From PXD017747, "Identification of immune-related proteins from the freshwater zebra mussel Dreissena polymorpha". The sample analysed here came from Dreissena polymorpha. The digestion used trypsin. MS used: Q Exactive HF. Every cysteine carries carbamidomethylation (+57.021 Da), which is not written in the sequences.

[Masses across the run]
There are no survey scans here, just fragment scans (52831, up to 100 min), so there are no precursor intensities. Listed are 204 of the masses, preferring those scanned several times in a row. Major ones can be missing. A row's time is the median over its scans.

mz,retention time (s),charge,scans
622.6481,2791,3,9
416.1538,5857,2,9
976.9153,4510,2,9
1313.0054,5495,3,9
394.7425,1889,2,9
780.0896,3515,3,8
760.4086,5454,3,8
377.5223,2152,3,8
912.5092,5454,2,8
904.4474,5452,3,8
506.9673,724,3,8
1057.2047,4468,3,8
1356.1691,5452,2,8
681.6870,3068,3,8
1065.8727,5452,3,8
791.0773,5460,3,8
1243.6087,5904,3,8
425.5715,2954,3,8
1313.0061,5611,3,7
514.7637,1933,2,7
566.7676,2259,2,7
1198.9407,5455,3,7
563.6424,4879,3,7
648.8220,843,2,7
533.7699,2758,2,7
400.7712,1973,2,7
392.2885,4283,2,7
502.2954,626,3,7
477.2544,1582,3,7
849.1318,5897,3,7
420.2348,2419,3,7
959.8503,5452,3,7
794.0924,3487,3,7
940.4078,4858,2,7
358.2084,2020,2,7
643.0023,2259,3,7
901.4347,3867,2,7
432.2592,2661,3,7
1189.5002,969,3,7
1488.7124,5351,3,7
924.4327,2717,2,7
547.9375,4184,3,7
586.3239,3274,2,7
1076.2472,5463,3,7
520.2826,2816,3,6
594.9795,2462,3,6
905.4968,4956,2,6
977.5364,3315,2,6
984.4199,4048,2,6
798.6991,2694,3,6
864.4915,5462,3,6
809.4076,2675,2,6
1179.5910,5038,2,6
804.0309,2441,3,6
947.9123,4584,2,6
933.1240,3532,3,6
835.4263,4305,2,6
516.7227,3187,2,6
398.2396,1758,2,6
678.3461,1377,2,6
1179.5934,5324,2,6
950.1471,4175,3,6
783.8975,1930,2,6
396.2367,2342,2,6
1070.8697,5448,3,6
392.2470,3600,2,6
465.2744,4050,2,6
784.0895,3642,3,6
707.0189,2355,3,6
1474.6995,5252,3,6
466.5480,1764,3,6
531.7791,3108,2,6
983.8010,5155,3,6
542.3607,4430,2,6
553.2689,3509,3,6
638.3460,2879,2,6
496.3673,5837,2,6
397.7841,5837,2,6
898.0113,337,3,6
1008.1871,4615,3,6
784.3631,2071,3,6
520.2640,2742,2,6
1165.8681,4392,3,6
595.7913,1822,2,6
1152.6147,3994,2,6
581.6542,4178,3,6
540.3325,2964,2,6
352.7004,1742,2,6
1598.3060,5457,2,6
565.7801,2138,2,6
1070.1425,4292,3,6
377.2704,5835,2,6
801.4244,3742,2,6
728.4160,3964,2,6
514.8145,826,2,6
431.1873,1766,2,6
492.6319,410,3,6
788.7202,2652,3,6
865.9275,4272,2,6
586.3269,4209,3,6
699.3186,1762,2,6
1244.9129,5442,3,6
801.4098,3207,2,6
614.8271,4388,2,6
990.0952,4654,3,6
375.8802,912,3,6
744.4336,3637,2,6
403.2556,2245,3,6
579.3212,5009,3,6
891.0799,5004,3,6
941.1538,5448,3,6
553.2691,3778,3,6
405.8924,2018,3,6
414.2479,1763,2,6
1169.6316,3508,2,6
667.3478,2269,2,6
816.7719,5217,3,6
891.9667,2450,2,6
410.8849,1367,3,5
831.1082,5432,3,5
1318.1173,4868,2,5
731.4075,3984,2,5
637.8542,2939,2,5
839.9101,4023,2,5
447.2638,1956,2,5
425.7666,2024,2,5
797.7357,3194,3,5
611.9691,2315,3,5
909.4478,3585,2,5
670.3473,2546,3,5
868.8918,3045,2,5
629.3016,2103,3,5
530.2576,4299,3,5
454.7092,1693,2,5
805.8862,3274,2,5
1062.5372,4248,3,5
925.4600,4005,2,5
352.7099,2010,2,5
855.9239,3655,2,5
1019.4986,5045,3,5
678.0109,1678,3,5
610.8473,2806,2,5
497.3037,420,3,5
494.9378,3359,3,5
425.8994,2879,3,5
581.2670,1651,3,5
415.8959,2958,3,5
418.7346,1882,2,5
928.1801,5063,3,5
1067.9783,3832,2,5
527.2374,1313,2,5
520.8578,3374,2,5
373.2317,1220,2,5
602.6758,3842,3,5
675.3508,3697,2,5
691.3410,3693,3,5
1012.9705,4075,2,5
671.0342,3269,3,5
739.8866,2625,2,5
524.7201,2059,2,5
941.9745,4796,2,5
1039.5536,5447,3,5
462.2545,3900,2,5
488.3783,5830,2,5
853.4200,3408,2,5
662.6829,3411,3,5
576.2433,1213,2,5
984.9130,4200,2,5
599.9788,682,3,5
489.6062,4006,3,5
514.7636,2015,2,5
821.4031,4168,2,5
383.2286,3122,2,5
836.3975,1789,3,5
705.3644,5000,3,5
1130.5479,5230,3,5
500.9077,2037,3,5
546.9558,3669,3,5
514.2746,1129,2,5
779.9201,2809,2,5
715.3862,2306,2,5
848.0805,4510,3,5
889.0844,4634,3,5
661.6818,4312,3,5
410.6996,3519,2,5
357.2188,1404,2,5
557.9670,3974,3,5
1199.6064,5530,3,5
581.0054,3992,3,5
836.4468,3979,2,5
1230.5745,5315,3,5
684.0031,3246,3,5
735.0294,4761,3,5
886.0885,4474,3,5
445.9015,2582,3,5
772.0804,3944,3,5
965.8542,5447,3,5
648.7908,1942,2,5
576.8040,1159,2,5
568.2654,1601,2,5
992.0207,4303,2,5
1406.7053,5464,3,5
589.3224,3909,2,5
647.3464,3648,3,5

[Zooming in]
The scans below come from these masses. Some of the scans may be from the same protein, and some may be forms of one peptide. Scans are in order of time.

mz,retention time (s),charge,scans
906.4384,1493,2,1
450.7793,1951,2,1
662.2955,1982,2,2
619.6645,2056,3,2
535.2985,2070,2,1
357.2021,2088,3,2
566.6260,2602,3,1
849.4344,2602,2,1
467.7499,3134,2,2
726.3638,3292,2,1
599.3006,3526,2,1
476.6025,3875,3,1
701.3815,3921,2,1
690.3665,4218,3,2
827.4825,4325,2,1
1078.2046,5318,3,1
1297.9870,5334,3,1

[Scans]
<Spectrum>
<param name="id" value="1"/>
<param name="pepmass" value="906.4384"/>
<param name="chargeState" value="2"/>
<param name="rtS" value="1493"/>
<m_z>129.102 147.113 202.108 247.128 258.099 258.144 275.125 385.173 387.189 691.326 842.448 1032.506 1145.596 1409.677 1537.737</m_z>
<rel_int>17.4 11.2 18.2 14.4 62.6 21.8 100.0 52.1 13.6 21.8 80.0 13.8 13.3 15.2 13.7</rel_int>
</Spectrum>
Assigned peaks: y1 (147.113); y6 (691.326); y9 (1032.506); y10 (1145.596); y12 (1409.677); y13 (1537.737); b2 (275.125); y1-H2O (129.102); y2-H2O (258.144); y3-H2O (387.189); b3-H2O (385.173); a2 (247.128)
Ranking: {"HHQTYINNLNATEEK": "90%"}
Source protein: Superoxide dismutase (DPMN_013072, A0A9D4N6P8)

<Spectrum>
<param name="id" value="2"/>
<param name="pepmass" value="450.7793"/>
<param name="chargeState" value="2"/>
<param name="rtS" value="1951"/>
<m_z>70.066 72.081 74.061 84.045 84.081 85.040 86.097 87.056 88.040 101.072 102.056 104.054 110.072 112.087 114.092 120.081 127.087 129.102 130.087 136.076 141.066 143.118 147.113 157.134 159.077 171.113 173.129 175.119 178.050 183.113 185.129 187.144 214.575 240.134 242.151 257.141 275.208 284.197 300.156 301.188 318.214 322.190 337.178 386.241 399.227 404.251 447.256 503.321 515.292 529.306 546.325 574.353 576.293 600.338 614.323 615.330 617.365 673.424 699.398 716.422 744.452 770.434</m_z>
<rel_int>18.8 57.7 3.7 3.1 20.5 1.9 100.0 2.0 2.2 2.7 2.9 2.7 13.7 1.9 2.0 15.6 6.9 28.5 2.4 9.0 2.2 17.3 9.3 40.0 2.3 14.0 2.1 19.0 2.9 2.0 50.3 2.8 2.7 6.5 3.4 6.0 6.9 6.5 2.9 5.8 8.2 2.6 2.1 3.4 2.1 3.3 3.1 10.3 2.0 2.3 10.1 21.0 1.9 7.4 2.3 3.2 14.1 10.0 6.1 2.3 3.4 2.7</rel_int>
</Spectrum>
Assigned peaks: y1 (147.113); y2 (318.214); y3 (447.256); y4 (546.325); y5 (617.365); b2 (185.129); b3 (284.197); y1-H2O (129.102); y1-NH3 (130.087); y2-NH3 (301.188); y5-NH3 (600.338); y6-NH3 (699.398); y7-NH3 (770.434); a2 (157.134); internal-AV-CO (143.118); internal-AV (171.113); internal-AVA (242.151); internal-AVE (300.156); imm(V) (72.081); imm(E-H2O) (84.045); imm(K-NH3) (84.081); imm(L/I) (86.097); imm(E) (102.056)
Ranking: {"LAVAVEK[Carbamyl]K": "85%", "another sequence or form": "15%"}
Source protein: Superoxide dismutase (DPMN_013072, A0A9D4N6P8)

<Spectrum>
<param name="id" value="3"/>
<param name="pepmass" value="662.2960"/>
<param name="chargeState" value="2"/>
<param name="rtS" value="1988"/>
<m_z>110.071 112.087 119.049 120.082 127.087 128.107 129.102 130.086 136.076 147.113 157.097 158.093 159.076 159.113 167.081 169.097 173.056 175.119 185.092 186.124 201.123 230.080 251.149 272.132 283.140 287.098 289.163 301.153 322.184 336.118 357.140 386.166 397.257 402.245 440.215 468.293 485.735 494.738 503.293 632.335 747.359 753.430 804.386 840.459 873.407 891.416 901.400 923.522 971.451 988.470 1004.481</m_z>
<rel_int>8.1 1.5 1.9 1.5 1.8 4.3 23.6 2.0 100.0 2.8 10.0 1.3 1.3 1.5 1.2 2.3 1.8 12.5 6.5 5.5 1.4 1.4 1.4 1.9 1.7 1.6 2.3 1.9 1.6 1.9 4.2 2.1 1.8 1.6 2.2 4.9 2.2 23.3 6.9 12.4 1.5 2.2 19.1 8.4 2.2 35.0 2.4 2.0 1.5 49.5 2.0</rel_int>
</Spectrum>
Assigned peaks: y1 (175.119); y2 (289.163); y3 (402.245); y4 (503.293); y5 (632.335); y6 (747.359); y7 (804.386); y8 (891.416); y9 (988.470); y9++ (494.738); b2 (173.056); b3 (336.118); y1-NH3 (158.093); y2-NH3 (272.132); y8-H2O (873.407); y9-NH3 (971.451); y9-H2O++ (485.735); internal-PS-CO (157.097); internal-PS-H2O (167.081); internal-PS (185.092); internal-PSGD (357.140); imm(R-NH3) (112.087); imm(Y) (136.076)
Ranking: {"DGYPSGDETINR": "99%"}
Source protein: Endonuclease/exonuclease/phosphatase domain-containing protein (DPMN_046475, A0A9D4D6V4)

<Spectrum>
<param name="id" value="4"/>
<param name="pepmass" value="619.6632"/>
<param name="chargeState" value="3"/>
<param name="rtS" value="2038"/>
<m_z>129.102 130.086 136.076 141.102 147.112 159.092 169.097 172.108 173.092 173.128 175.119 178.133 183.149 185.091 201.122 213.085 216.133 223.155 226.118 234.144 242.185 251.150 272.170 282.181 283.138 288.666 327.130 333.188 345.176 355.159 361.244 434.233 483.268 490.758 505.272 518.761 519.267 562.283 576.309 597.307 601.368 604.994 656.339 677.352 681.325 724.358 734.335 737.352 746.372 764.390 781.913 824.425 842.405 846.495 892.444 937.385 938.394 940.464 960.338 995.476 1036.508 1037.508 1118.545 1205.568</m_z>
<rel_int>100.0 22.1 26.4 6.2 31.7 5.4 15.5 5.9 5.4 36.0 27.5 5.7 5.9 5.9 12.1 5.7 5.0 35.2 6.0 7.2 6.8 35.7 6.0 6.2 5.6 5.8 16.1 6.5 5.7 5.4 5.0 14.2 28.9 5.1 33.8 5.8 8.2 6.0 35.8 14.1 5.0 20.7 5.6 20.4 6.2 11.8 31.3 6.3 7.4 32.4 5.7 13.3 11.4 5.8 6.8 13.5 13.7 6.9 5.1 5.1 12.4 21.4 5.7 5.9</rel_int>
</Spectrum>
Assigned peaks: y1 (175.119); y3 (333.188); y4 (434.233); y5 (505.272); y6 (576.309); y7 (677.352); y8 (764.390); y9 (892.444); y11 (1118.545); y12 (1205.568); b3 (282.181); b9++ (483.268); y8-H2O (746.372); a2 (183.149); internal-KES (345.176); internal-PEQ (355.159)
Ranking: {"LPALKESPEQSTAATASR": "99%"}
Source protein: Ubiquitin carboxyl-terminal hydrolase 14 (DPMN_040249, A0A9D4CWC0)

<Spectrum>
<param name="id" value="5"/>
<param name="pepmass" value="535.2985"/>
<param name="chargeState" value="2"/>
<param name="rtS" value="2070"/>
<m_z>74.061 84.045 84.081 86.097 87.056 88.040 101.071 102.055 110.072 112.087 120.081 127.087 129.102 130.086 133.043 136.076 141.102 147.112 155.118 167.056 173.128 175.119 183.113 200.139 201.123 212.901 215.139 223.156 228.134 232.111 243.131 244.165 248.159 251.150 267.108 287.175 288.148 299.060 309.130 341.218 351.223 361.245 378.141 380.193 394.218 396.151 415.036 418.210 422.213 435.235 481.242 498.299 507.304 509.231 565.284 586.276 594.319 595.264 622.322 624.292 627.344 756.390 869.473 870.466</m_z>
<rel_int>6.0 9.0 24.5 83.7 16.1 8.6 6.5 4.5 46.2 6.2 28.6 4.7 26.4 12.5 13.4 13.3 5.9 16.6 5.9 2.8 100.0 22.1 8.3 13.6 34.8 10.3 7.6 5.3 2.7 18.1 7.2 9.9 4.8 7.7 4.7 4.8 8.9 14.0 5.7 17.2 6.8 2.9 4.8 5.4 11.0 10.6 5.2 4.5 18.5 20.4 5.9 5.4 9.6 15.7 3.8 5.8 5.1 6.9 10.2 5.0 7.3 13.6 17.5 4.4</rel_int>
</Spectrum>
Assigned peaks: y1 (147.112); y2 (248.159); y3 (361.245); y4 (498.299); y5 (627.344); y6 (756.390); y7 (869.473); y7++ (435.235); b2 (201.123); y1-H2O (129.102); y1-NH3 (130.086); b2-H2O (183.113); a2 (173.128); internal-IT (215.139); internal-HI-CO (223.156); internal-HI (251.150); internal-EH (267.108); internal-EEH-H2O (378.141); internal-EHI (380.193); internal-EEH (396.151); internal-EHIT (481.242); internal-LEEH (509.231); imm(T) (74.061); imm(E-H2O) (84.045); imm(K-NH3) (84.081); imm(L/I) (86.097); imm(E) (102.055); imm(H) (110.072)
Ranking: {"SLLEEHITK": "99%"}
Source protein: Ubiquitin carboxyl-terminal hydrolase 14 (DPMN_040249, A0A9D4CWC0)

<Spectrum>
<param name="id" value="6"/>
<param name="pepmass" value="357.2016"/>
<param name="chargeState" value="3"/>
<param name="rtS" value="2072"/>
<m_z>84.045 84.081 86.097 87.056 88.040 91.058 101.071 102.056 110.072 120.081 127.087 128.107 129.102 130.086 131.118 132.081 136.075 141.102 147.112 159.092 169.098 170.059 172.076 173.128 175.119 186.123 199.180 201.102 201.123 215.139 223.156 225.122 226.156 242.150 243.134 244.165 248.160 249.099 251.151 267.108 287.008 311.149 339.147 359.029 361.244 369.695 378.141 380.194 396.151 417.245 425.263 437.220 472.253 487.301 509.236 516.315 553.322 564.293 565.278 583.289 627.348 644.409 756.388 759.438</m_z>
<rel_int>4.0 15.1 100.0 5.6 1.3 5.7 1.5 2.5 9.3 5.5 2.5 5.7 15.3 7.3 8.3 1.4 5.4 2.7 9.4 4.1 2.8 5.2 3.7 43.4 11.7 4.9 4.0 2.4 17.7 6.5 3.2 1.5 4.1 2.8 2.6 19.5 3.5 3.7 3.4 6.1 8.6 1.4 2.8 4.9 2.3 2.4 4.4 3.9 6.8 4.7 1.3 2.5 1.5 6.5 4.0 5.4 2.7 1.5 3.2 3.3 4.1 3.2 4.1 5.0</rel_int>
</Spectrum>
The same neutral mass as scan 5, at another charge and at about the same time. The peaks in common include that scan's b2, y1, y2, y3, y5 and y6.
Assigned peaks: y1 (147.112); y2 (248.160); y3 (361.244); y5 (627.348); y6 (756.388); b2 (201.123); y1-H2O (129.102); y1-NH3 (130.086); y6-H2O++ (369.695); a2 (173.128); internal-IT (215.139); internal-HI-CO (223.156); internal-LE-H2O (225.122); internal-LE (243.134); internal-EH-H2O (249.099); internal-HI (251.151); internal-EH (267.108); internal-EEH-H2O (378.141); internal-EHI (380.194); internal-EEH (396.151); internal-LEEH (509.236); imm(E-H2O) (84.045); imm(K-NH3) (84.081); imm(L/I) (86.097); imm(E) (102.056); imm(H) (110.072)
Ranking: {"SLLEEHITK": "99%"}
Source protein: Ubiquitin carboxyl-terminal hydrolase 14 (DPMN_040249, A0A9D4CWC0)
Likely also present: VNVDKVLER (3+), giving y1 (175.119); y3 (417.245); y4 (516.315); y5 (644.409); y6 (759.438)

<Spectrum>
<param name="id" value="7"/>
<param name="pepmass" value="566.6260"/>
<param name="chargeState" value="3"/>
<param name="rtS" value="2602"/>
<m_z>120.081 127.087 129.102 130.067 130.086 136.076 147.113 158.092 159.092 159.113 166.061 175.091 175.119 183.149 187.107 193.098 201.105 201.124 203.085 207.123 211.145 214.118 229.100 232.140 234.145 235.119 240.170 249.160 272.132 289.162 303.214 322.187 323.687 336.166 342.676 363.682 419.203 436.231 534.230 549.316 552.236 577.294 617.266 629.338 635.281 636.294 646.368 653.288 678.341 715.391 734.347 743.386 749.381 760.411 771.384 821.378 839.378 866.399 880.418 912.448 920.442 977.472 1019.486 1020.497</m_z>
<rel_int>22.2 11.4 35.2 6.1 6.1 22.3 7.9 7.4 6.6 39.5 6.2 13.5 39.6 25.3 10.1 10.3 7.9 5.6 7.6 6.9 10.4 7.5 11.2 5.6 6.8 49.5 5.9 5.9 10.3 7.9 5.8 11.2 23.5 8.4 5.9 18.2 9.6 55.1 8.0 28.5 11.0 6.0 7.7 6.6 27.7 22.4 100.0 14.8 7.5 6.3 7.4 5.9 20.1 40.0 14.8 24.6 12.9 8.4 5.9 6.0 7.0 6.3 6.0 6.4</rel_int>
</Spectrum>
Assigned peaks: y1 (175.119); y2 (289.162); y3 (436.231); y4 (549.316); y5 (646.368); y5++ (323.687); y6 (760.411); b2 (187.107); y1-NH3 (158.092); y2-NH3 (272.132); y3-NH3 (419.203); y5-NH3 (629.338); y6-NH3 (743.386); b8-H2O (821.378); b9-H2O (920.442); a2 (159.113); internal-PI-CO (183.149); internal-TV (201.124); internal-PH-CO (207.123); internal-PI (211.145); internal-VN (214.118); internal-PH (235.119); internal-PHT (336.166); internal-PHTSET (653.288); imm(F) (120.081)
Ranking: {"SVPHTSETVNPIFNR": "99%"}
Source protein: Endonuclease/exonuclease/phosphatase domain-containing protein (DPMN_046475, A0A9D4D6V4)
Likely also present: GVPMITTSDGR (2+), giving y2 (232.140); y6 (636.294); y7 (749.381); y8 (880.418); y9 (977.472)

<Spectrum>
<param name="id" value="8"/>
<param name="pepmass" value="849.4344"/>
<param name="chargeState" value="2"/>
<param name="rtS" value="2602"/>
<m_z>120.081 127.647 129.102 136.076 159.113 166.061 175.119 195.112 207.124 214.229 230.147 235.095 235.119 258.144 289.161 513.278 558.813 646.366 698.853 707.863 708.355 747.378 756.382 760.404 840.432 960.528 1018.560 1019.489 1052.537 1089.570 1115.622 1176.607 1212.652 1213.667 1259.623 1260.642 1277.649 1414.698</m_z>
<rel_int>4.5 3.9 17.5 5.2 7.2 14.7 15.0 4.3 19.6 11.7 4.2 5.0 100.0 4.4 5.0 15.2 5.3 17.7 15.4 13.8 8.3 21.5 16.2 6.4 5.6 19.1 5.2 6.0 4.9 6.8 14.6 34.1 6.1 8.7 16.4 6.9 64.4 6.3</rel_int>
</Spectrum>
Same neutral mass as scan 7, at another charge and at about the same time. Recurring here: that scan's y1, y2, y5 and y6.
Assigned peaks: y1 (175.119); y2 (289.161); y5 (646.366); y6 (760.404); y8 (960.528); y9 (1089.570); y10 (1176.607); y11 (1277.649); y12 (1414.698); y12++ (707.863); y13++ (756.382); y11-H2O (1259.623); y11-NH3 (1260.642); y12-H2O++ (698.853); y13-H2O++ (747.378); a2 (159.113); prec-H2O++ (840.432); internal-PH-CO (207.124); internal-PH (235.119); imm(F) (120.081)
Ranking: {"SVPHTSETVNPIFNR": "99%"}
Source protein: Endonuclease/exonuclease/phosphatase domain-containing protein (DPMN_046475, A0A9D4D6V4)

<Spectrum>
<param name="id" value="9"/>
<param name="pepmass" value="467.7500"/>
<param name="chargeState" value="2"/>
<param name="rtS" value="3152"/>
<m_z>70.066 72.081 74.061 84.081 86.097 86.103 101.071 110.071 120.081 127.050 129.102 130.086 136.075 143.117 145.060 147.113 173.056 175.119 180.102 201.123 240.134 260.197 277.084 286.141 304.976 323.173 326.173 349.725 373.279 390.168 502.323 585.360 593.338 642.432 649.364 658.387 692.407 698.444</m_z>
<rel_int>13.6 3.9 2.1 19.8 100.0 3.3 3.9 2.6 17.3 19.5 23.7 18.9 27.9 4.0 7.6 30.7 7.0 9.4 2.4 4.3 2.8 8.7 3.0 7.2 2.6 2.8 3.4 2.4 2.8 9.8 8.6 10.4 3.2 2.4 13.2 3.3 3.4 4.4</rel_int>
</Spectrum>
Assigned peaks: y1 (147.113); y2 (260.197); y3 (373.279); y4 (502.323); y5 (649.364); b2 (173.056); b3 (286.141); y1-H2O (129.102); y1-NH3 (130.086); y5-CH4SO (585.360); y6-CH4SO (698.444); a2 (145.060); internal-M[Oxidation]E (277.084); internal-LM[Oxidation]E (390.168); imm(K-NH3) (84.081); imm(L/I) (86.097)
Ranking: {"GDLM[Oxidation]ELIK": "99%"}
Source protein: Superoxide dismutase (DPMN_013072, A0A9D4N6P8)

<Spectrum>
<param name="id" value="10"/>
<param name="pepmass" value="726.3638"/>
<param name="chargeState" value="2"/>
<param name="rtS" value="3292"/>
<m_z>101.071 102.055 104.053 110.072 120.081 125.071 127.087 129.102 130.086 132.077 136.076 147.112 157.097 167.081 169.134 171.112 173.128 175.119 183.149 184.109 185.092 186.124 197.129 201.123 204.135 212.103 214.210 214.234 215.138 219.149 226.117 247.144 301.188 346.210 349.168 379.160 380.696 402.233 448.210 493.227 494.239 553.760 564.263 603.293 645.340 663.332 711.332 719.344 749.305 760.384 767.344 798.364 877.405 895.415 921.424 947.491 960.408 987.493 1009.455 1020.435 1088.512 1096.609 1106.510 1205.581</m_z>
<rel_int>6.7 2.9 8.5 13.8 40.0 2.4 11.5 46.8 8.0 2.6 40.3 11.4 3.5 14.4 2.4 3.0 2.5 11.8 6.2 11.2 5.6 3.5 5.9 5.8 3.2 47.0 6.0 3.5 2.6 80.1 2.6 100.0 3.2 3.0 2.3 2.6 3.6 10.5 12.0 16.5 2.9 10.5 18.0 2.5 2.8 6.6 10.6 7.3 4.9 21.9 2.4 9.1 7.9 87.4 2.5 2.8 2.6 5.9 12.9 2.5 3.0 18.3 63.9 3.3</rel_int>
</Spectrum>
Assigned peaks: y1 (147.112); y3 (349.168); y5 (493.227); y6 (564.263); y7 (711.332); y8 (798.364); y9 (895.415); y9++ (448.210); y10 (1009.455); y11 (1106.510); y11++ (553.760); y12 (1205.581); y12++ (603.293); b2 (247.144); b3 (346.210); y1-H2O (129.102); y1-NH3 (130.086); y9-H2O (877.405); y11-H2O (1088.512); a2 (219.149); internal-PS-CO (157.097); internal-PS-H2O (167.081); internal-VP-CO (169.134); internal-PN-CO (184.109); internal-PS (185.092); internal-VP (197.129); internal-PN (212.103); imm(F) (120.081)
Ranking: {"VFVPNPSFAGSSDK": "99%"}
Source protein: Endonuclease/exonuclease/phosphatase domain-containing protein (DPMN_046475, A0A9D4D6V4)

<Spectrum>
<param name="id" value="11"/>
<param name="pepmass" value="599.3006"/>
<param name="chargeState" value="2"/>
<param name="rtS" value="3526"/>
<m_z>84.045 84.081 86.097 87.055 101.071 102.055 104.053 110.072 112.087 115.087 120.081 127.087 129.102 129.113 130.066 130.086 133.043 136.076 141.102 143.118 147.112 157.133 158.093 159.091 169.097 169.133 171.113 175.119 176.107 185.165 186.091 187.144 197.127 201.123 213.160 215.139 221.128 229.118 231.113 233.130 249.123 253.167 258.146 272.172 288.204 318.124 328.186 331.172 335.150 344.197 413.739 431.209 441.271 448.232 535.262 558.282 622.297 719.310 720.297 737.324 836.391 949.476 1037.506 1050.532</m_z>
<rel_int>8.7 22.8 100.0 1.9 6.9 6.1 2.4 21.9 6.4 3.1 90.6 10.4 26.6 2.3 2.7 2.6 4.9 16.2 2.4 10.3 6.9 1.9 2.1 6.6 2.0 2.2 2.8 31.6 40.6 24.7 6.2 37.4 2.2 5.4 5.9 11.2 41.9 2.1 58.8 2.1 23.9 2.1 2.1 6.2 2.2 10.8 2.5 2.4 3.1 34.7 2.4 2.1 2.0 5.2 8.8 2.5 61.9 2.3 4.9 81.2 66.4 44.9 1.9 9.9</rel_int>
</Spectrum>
Assigned peaks: y1 (175.119); y2 (335.150); y3 (448.232); y4 (535.262); y5 (622.297); y6 (737.324); y7 (836.391); y8 (949.476); y9 (1050.532); b2 (249.123); y1-NH3 (158.093); y2-NH3 (318.124); y3-NH3 (431.209); y6-H2O (719.310); y6-NH3 (720.297); b2-H2O (231.113); b3-H2O (344.197); a2 (221.128); internal-LV-CO (185.165); internal-TL-CO (187.144); internal-TL-H2O (197.127); internal-SL (201.123); internal-LV (213.160); internal-TL (215.139); internal-LVD (328.186); imm(L/I) (86.097); imm(R-NH3) (112.087); imm(F) (120.081); imm(R) (129.113); imm(C(cam)) (133.043)
Ranking: {"FTLVDSSLCR": "99%"}
Source protein: Endonuclease/exonuclease/phosphatase domain-containing protein (DPMN_046475, A0A9D4D6V4)

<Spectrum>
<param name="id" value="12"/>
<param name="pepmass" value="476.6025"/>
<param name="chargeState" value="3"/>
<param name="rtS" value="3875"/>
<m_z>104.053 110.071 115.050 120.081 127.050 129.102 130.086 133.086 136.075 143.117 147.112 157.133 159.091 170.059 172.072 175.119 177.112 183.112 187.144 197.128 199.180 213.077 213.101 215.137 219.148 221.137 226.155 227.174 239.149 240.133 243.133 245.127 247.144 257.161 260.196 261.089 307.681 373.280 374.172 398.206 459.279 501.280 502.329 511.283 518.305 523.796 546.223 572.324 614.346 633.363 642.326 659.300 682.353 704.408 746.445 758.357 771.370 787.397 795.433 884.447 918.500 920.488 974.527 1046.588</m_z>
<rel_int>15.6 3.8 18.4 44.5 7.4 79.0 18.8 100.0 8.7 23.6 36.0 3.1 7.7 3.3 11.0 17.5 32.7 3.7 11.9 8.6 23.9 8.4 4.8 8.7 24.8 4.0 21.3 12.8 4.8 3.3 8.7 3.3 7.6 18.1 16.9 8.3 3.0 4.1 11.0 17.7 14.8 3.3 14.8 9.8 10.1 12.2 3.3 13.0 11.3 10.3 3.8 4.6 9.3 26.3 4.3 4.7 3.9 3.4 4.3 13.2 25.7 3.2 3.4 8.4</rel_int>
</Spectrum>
Compared with scan 9, the neutral mass is about 493.30 Da heavier. The peaks in common include scan 9's y1, y2 and y3.
Assigned peaks: y1 (147.112); y2 (260.196); y3 (373.280); y3++ (187.144); y5 (633.363); y6 (746.445); y8 (918.500); y9 (1046.588); y9++ (523.796); y10++ (572.324); b2 (115.050); b3 (172.072); b8 (682.353); b9 (795.433); y1-H2O (129.102); y1-NH3 (130.086); b6-NH3++ (247.144); internal-LME (374.172); internal-PKGD (398.206); internal-PKGDL (511.283); internal-PKGDLM (642.326); imm(M) (104.053)
Ranking: {"GGGLPKGDLMELIK": "99%"}
Source protein: Superoxide dismutase (DPMN_013072, A0A9D4N6P8)

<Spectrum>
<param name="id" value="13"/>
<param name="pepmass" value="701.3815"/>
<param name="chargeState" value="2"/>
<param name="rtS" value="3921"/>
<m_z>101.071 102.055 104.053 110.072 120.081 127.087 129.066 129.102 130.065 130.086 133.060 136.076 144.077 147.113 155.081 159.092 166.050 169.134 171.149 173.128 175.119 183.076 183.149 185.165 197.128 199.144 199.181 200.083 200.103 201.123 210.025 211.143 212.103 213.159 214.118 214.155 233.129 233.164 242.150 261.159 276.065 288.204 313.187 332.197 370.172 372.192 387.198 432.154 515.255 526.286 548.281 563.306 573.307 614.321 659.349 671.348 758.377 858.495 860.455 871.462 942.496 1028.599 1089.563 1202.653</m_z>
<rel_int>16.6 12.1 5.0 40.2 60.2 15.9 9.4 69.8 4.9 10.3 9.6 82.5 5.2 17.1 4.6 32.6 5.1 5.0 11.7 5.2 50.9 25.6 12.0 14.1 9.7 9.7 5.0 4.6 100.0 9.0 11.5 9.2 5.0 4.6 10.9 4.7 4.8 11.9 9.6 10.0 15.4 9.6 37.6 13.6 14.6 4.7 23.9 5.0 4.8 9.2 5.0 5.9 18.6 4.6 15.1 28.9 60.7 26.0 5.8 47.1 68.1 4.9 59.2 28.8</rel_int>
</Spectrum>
Assigned peaks: y1 (175.119); y3 (387.198); y4 (515.255); y5 (614.321); y6 (671.348); y7 (758.377); y8 (871.462); y9 (942.496); y10 (1089.563); y11 (1202.653); b2 (200.103); b3 (313.187); y3-NH3 (370.172); b2-NH3 (183.076); internal-LS-CO (173.128); internal-LS (201.123); internal-QL-CO (214.155); internal-LF-CO (233.164); internal-QL (242.150); internal-LF (261.159); internal-LFA (332.197); imm(Q) (101.071); imm(F) (120.081)
Ranking: {"AQLFALSGVQPDR": "99%"}
Source protein: Ubiquitin carboxyl-terminal hydrolase 14 (DPMN_040249, A0A9D4CWC0)

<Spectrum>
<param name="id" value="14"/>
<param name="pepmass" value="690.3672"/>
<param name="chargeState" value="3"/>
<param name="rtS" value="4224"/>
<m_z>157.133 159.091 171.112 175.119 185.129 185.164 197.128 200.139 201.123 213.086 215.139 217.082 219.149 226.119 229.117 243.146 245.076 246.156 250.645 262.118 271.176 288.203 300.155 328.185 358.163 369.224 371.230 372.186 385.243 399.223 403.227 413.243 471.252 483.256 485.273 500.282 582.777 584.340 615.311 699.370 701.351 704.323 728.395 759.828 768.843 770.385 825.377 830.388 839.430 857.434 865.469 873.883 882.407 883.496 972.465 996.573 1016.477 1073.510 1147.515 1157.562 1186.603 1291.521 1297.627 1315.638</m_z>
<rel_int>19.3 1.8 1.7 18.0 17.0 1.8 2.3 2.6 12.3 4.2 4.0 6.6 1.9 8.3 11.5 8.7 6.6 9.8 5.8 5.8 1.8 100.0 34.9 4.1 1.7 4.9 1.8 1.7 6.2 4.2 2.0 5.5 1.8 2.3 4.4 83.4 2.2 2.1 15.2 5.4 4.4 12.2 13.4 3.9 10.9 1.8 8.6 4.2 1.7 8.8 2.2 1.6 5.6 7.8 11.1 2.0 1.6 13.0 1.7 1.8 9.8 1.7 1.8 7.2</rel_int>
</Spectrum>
Assigned peaks: y1 (175.119); y2 (288.203); y3 (403.227); y4 (500.282); y4++ (250.645); y5 (615.311); y6 (728.395); y7 (857.434); y8 (972.465); y9 (1073.510); y10 (1186.603); y11 (1315.638); b2 (185.129); b3 (300.155); b4 (413.243); b8 (883.496); b9 (996.573); y2-NH3 (271.176); y4-NH3 (483.256); y7-H2O (839.430); y11-H2O (1297.627); y13-H2O++ (770.385); a2 (157.133); a4 (385.243); internal-LT-H2O (197.128); internal-DL-CO (201.123); internal-DP (213.086); internal-LT (215.139); internal-TD (217.082); internal-DL (229.117); internal-NK (243.146); internal-DE (245.076); internal-DLV (328.185); internal-DEI (358.163); internal-KEL (371.230); internal-NKE (372.186); internal-ADLV (399.223); internal-NKEL (485.273)
Ranking: {"LADLVNKELTDEIDPDIR": "99%"}
Source protein: Endonuclease/exonuclease/phosphatase domain-containing protein (DPMN_046475, A0A9D4D6V4)

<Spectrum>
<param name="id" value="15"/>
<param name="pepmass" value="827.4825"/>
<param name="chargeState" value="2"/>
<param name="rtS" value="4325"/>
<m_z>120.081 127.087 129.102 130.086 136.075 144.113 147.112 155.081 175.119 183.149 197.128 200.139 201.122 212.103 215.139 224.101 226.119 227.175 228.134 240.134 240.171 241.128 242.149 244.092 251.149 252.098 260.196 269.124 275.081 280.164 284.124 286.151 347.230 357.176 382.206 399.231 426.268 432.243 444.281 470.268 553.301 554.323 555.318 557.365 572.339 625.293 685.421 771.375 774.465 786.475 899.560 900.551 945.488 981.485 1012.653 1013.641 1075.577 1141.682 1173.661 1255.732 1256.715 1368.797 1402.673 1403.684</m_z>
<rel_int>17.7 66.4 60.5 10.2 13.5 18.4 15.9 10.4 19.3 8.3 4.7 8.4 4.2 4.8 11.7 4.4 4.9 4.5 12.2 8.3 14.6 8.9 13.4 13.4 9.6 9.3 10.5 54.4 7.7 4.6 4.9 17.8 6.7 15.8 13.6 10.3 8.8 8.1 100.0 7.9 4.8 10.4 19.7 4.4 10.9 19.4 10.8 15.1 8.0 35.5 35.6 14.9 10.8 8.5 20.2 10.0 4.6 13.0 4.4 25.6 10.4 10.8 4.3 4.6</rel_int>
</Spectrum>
Assigned peaks: y1 (147.112); y2 (260.196); y3 (347.230); y4 (444.281); y5 (572.339); y6 (685.421); y7 (786.475); y8 (899.560); y9 (1012.653); y10 (1141.682); y11 (1255.732); y12 (1368.797); b2 (286.151); b3 (399.231); y1-H2O (129.102); y1-NH3 (130.086); y4-H2O (426.268); y5-H2O (554.323); y5-NH3 (555.318); b2-NH3 (269.124); b3-NH3 (382.206); b5-NH3 (625.293); a1 (144.113); internal-IT-H2O (197.128); internal-NI-CO (200.139); internal-SL (201.122); internal-IT (215.139); internal-QP (226.119); internal-II (227.175); internal-NI (228.134); internal-LQ (242.149); internal-NE (244.092); internal-INE (357.176)
Ranking: {"K[Carbamyl]NINEIITLQPSLK": "90%"}
Source protein: Superoxide dismutase (DPMN_013072, A0A9D4N6P8)

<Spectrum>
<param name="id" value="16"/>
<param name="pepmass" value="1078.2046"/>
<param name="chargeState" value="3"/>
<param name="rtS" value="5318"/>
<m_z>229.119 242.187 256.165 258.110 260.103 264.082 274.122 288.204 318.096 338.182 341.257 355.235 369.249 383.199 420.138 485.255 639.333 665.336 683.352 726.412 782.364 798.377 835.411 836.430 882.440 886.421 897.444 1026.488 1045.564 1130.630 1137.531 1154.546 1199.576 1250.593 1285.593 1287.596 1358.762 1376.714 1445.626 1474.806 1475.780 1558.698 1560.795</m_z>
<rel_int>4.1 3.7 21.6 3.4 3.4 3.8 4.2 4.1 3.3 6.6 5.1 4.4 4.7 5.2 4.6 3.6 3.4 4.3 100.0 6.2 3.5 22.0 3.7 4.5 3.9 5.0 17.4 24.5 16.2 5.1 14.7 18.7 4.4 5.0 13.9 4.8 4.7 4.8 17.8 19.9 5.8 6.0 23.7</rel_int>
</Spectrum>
Assigned peaks: y2 (338.182); y3 (485.255); y5 (683.352); y6 (798.377); y7 (897.444); y8 (1026.488); y9 (1154.546); y10 (1285.593); y11 (1445.626); y12 (1558.698); b3 (256.165); b4 (369.249); b7 (726.412); b10 (1130.630); b12 (1358.762); b14 (1560.795); y5-H2O (665.336); y9-NH3 (1137.531); a4 (341.257); internal-VE (229.119); internal-LK (242.187); internal-QE (258.110); internal-IC (274.122); internal-DSD (318.096); internal-AAIV (355.235); internal-CMQ (420.138)
Ranking: {"LAAIVEELKYLDSDIICMQEVDPTFYR as its M+1 isotope": "99%"}
Source protein: Endonuclease/exonuclease/phosphatase domain-containing protein (DPMN_046475, A0A9D4D6V4)

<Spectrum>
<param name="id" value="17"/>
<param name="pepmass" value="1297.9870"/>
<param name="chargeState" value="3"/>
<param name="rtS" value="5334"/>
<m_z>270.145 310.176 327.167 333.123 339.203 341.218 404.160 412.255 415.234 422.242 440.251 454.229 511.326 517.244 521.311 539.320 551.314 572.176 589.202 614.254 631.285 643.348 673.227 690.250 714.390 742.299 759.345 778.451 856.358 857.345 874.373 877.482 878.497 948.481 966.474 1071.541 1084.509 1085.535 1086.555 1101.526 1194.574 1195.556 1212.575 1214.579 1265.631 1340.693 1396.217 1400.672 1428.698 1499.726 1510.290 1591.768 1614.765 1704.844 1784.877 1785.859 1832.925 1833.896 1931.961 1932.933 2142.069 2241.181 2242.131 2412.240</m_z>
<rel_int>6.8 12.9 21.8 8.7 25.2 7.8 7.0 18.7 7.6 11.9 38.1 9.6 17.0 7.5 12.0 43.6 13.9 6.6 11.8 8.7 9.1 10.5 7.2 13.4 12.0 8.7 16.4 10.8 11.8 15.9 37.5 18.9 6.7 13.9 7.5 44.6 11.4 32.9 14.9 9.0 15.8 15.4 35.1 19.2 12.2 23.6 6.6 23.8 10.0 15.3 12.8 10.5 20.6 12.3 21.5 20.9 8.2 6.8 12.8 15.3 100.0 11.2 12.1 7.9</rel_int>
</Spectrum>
Assigned peaks: y2 (310.176); y4 (551.314); y5 (714.390); y7 (948.481); y8 (1085.535); y9 (1214.579); y10 (1400.672); y11 (1499.726); y12 (1614.765); y14 (1784.877); y15 (1931.961); y15++ (966.474); y17 (2142.069); y17++ (1071.541); y18 (2241.181); y23++ (1340.693); b5 (517.244); b6 (631.285); b7 (759.345); b8 (874.373); b10 (1084.509); b11 (1212.575); y24-NH3++ (1396.217); b6-NH3 (614.254); b8-H2O (856.358); b8-NH3 (857.345); b11-H2O (1194.574); b11-NH3 (1195.556); internal-PTA (270.145); internal-QPT (327.167); internal-ATC (333.123); internal-PLQ (339.203); internal-AGLV (341.218); internal-ATCA (404.160); internal-PLFG (415.234); internal-LQPT (440.251); internal-QDPL (454.229); internal-PTAGLV (539.320); internal-PLFGID (643.348)
Ranking: {"IATCANQDPLQPTAGLVPLFGIDVWEHAYYLQYK": "99%"}
Source protein: Superoxide dismutase (DPMN_013072, A0A9D4N6P8)

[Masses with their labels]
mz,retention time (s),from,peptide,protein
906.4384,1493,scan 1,HHQTYINNLNATEEK,Superoxide dismutase (A0A9D4N6P8)
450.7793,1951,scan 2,LAVAVEK[Carbamyl]K,Superoxide dismutase (A0A9D4N6P8)
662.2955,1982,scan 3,DGYPSGDETINR,Endonuclease/exonuclease/phosphatase domain-containing protein (A0A9D4D6V4)
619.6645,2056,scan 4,LPALKESPEQSTAATASR,Ubiquitin carboxyl-terminal hydrolase 14 (A0A9D4CWC0)
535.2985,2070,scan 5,SLLEEHITK,Ubiquitin carboxyl-terminal hydrolase 14 (A0A9D4CWC0)
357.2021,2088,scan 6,SLLEEHITK,Ubiquitin carboxyl-terminal hydrolase 14 (A0A9D4CWC0)
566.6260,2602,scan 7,SVPHTSETVNPIFNR,Endonuclease/exonuclease/phosphatase domain-containing protein (A0A9D4D6V4)
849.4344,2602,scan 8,SVPHTSETVNPIFNR,Endonuclease/exonuclease/phosphatase domain-containing protein (A0A9D4D6V4)
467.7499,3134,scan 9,GDLM[Oxidation]ELIK,Superoxide dismutase (A0A9D4N6P8)
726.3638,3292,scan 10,VFVPNPSFAGSSDK,Endonuclease/exonuclease/phosphatase domain-containing protein (A0A9D4D6V4)
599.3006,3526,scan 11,FTLVDSSLCR,Endonuclease/exonuclease/phosphatase domain-containing protein (A0A9D4D6V4)
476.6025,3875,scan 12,GGGLPKGDLMELIK,Superoxide dismutase (A0A9D4N6P8)
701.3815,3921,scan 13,AQLFALSGVQPDR,Ubiquitin carboxyl-terminal hydrolase 14 (A0A9D4CWC0)
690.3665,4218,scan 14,LADLVNKELTDEIDPDIR,Endonuclease/exonuclease/phosphatase domain-containing protein (A0A9D4D6V4)
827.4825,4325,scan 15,K[Carbamyl]NINEIITLQPSLK,Superoxide dismutase (A0A9D4N6P8)
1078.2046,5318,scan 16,LAAIVEELKYLDSDIICMQEVDPTFYR as its M+1 isotope,Endonuclease/exonuclease/phosphatase domain-containing protein (A0A9D4D6V4)
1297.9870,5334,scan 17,IATCANQDPLQPTAGLVPLFGIDVWEHAYYLQYK,Superoxide dismutase (A0A9D4N6P8)

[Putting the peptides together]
- Scans 1, 2, 9, 12, 15 and 17: 6 peptides of Superoxide dismutase (DPMN_013072, A0A9D4N6P8). These scans cover residues 54-89, 109-122 and 161-194 of its 224 residues.
- Scans 3, 7, 8, 10, 11, 14 and 16: 6 peptides of Endonuclease/exonuclease/phosphatase domain-containing protein (DPMN_046475, A0A9D4D6V4). These scans cover residues 680-708, 744-770, 807-834 and 921-932 of its 1039 residues.
- Scans 4, 5, 6 and 13: 3 peptides of Ubiquitin carboxyl-terminal hydrolase 14 (DPMN_040249, A0A9D4CWC0). These scans cover residues 31-43, 215-232 and 284-292 of its 382 residues.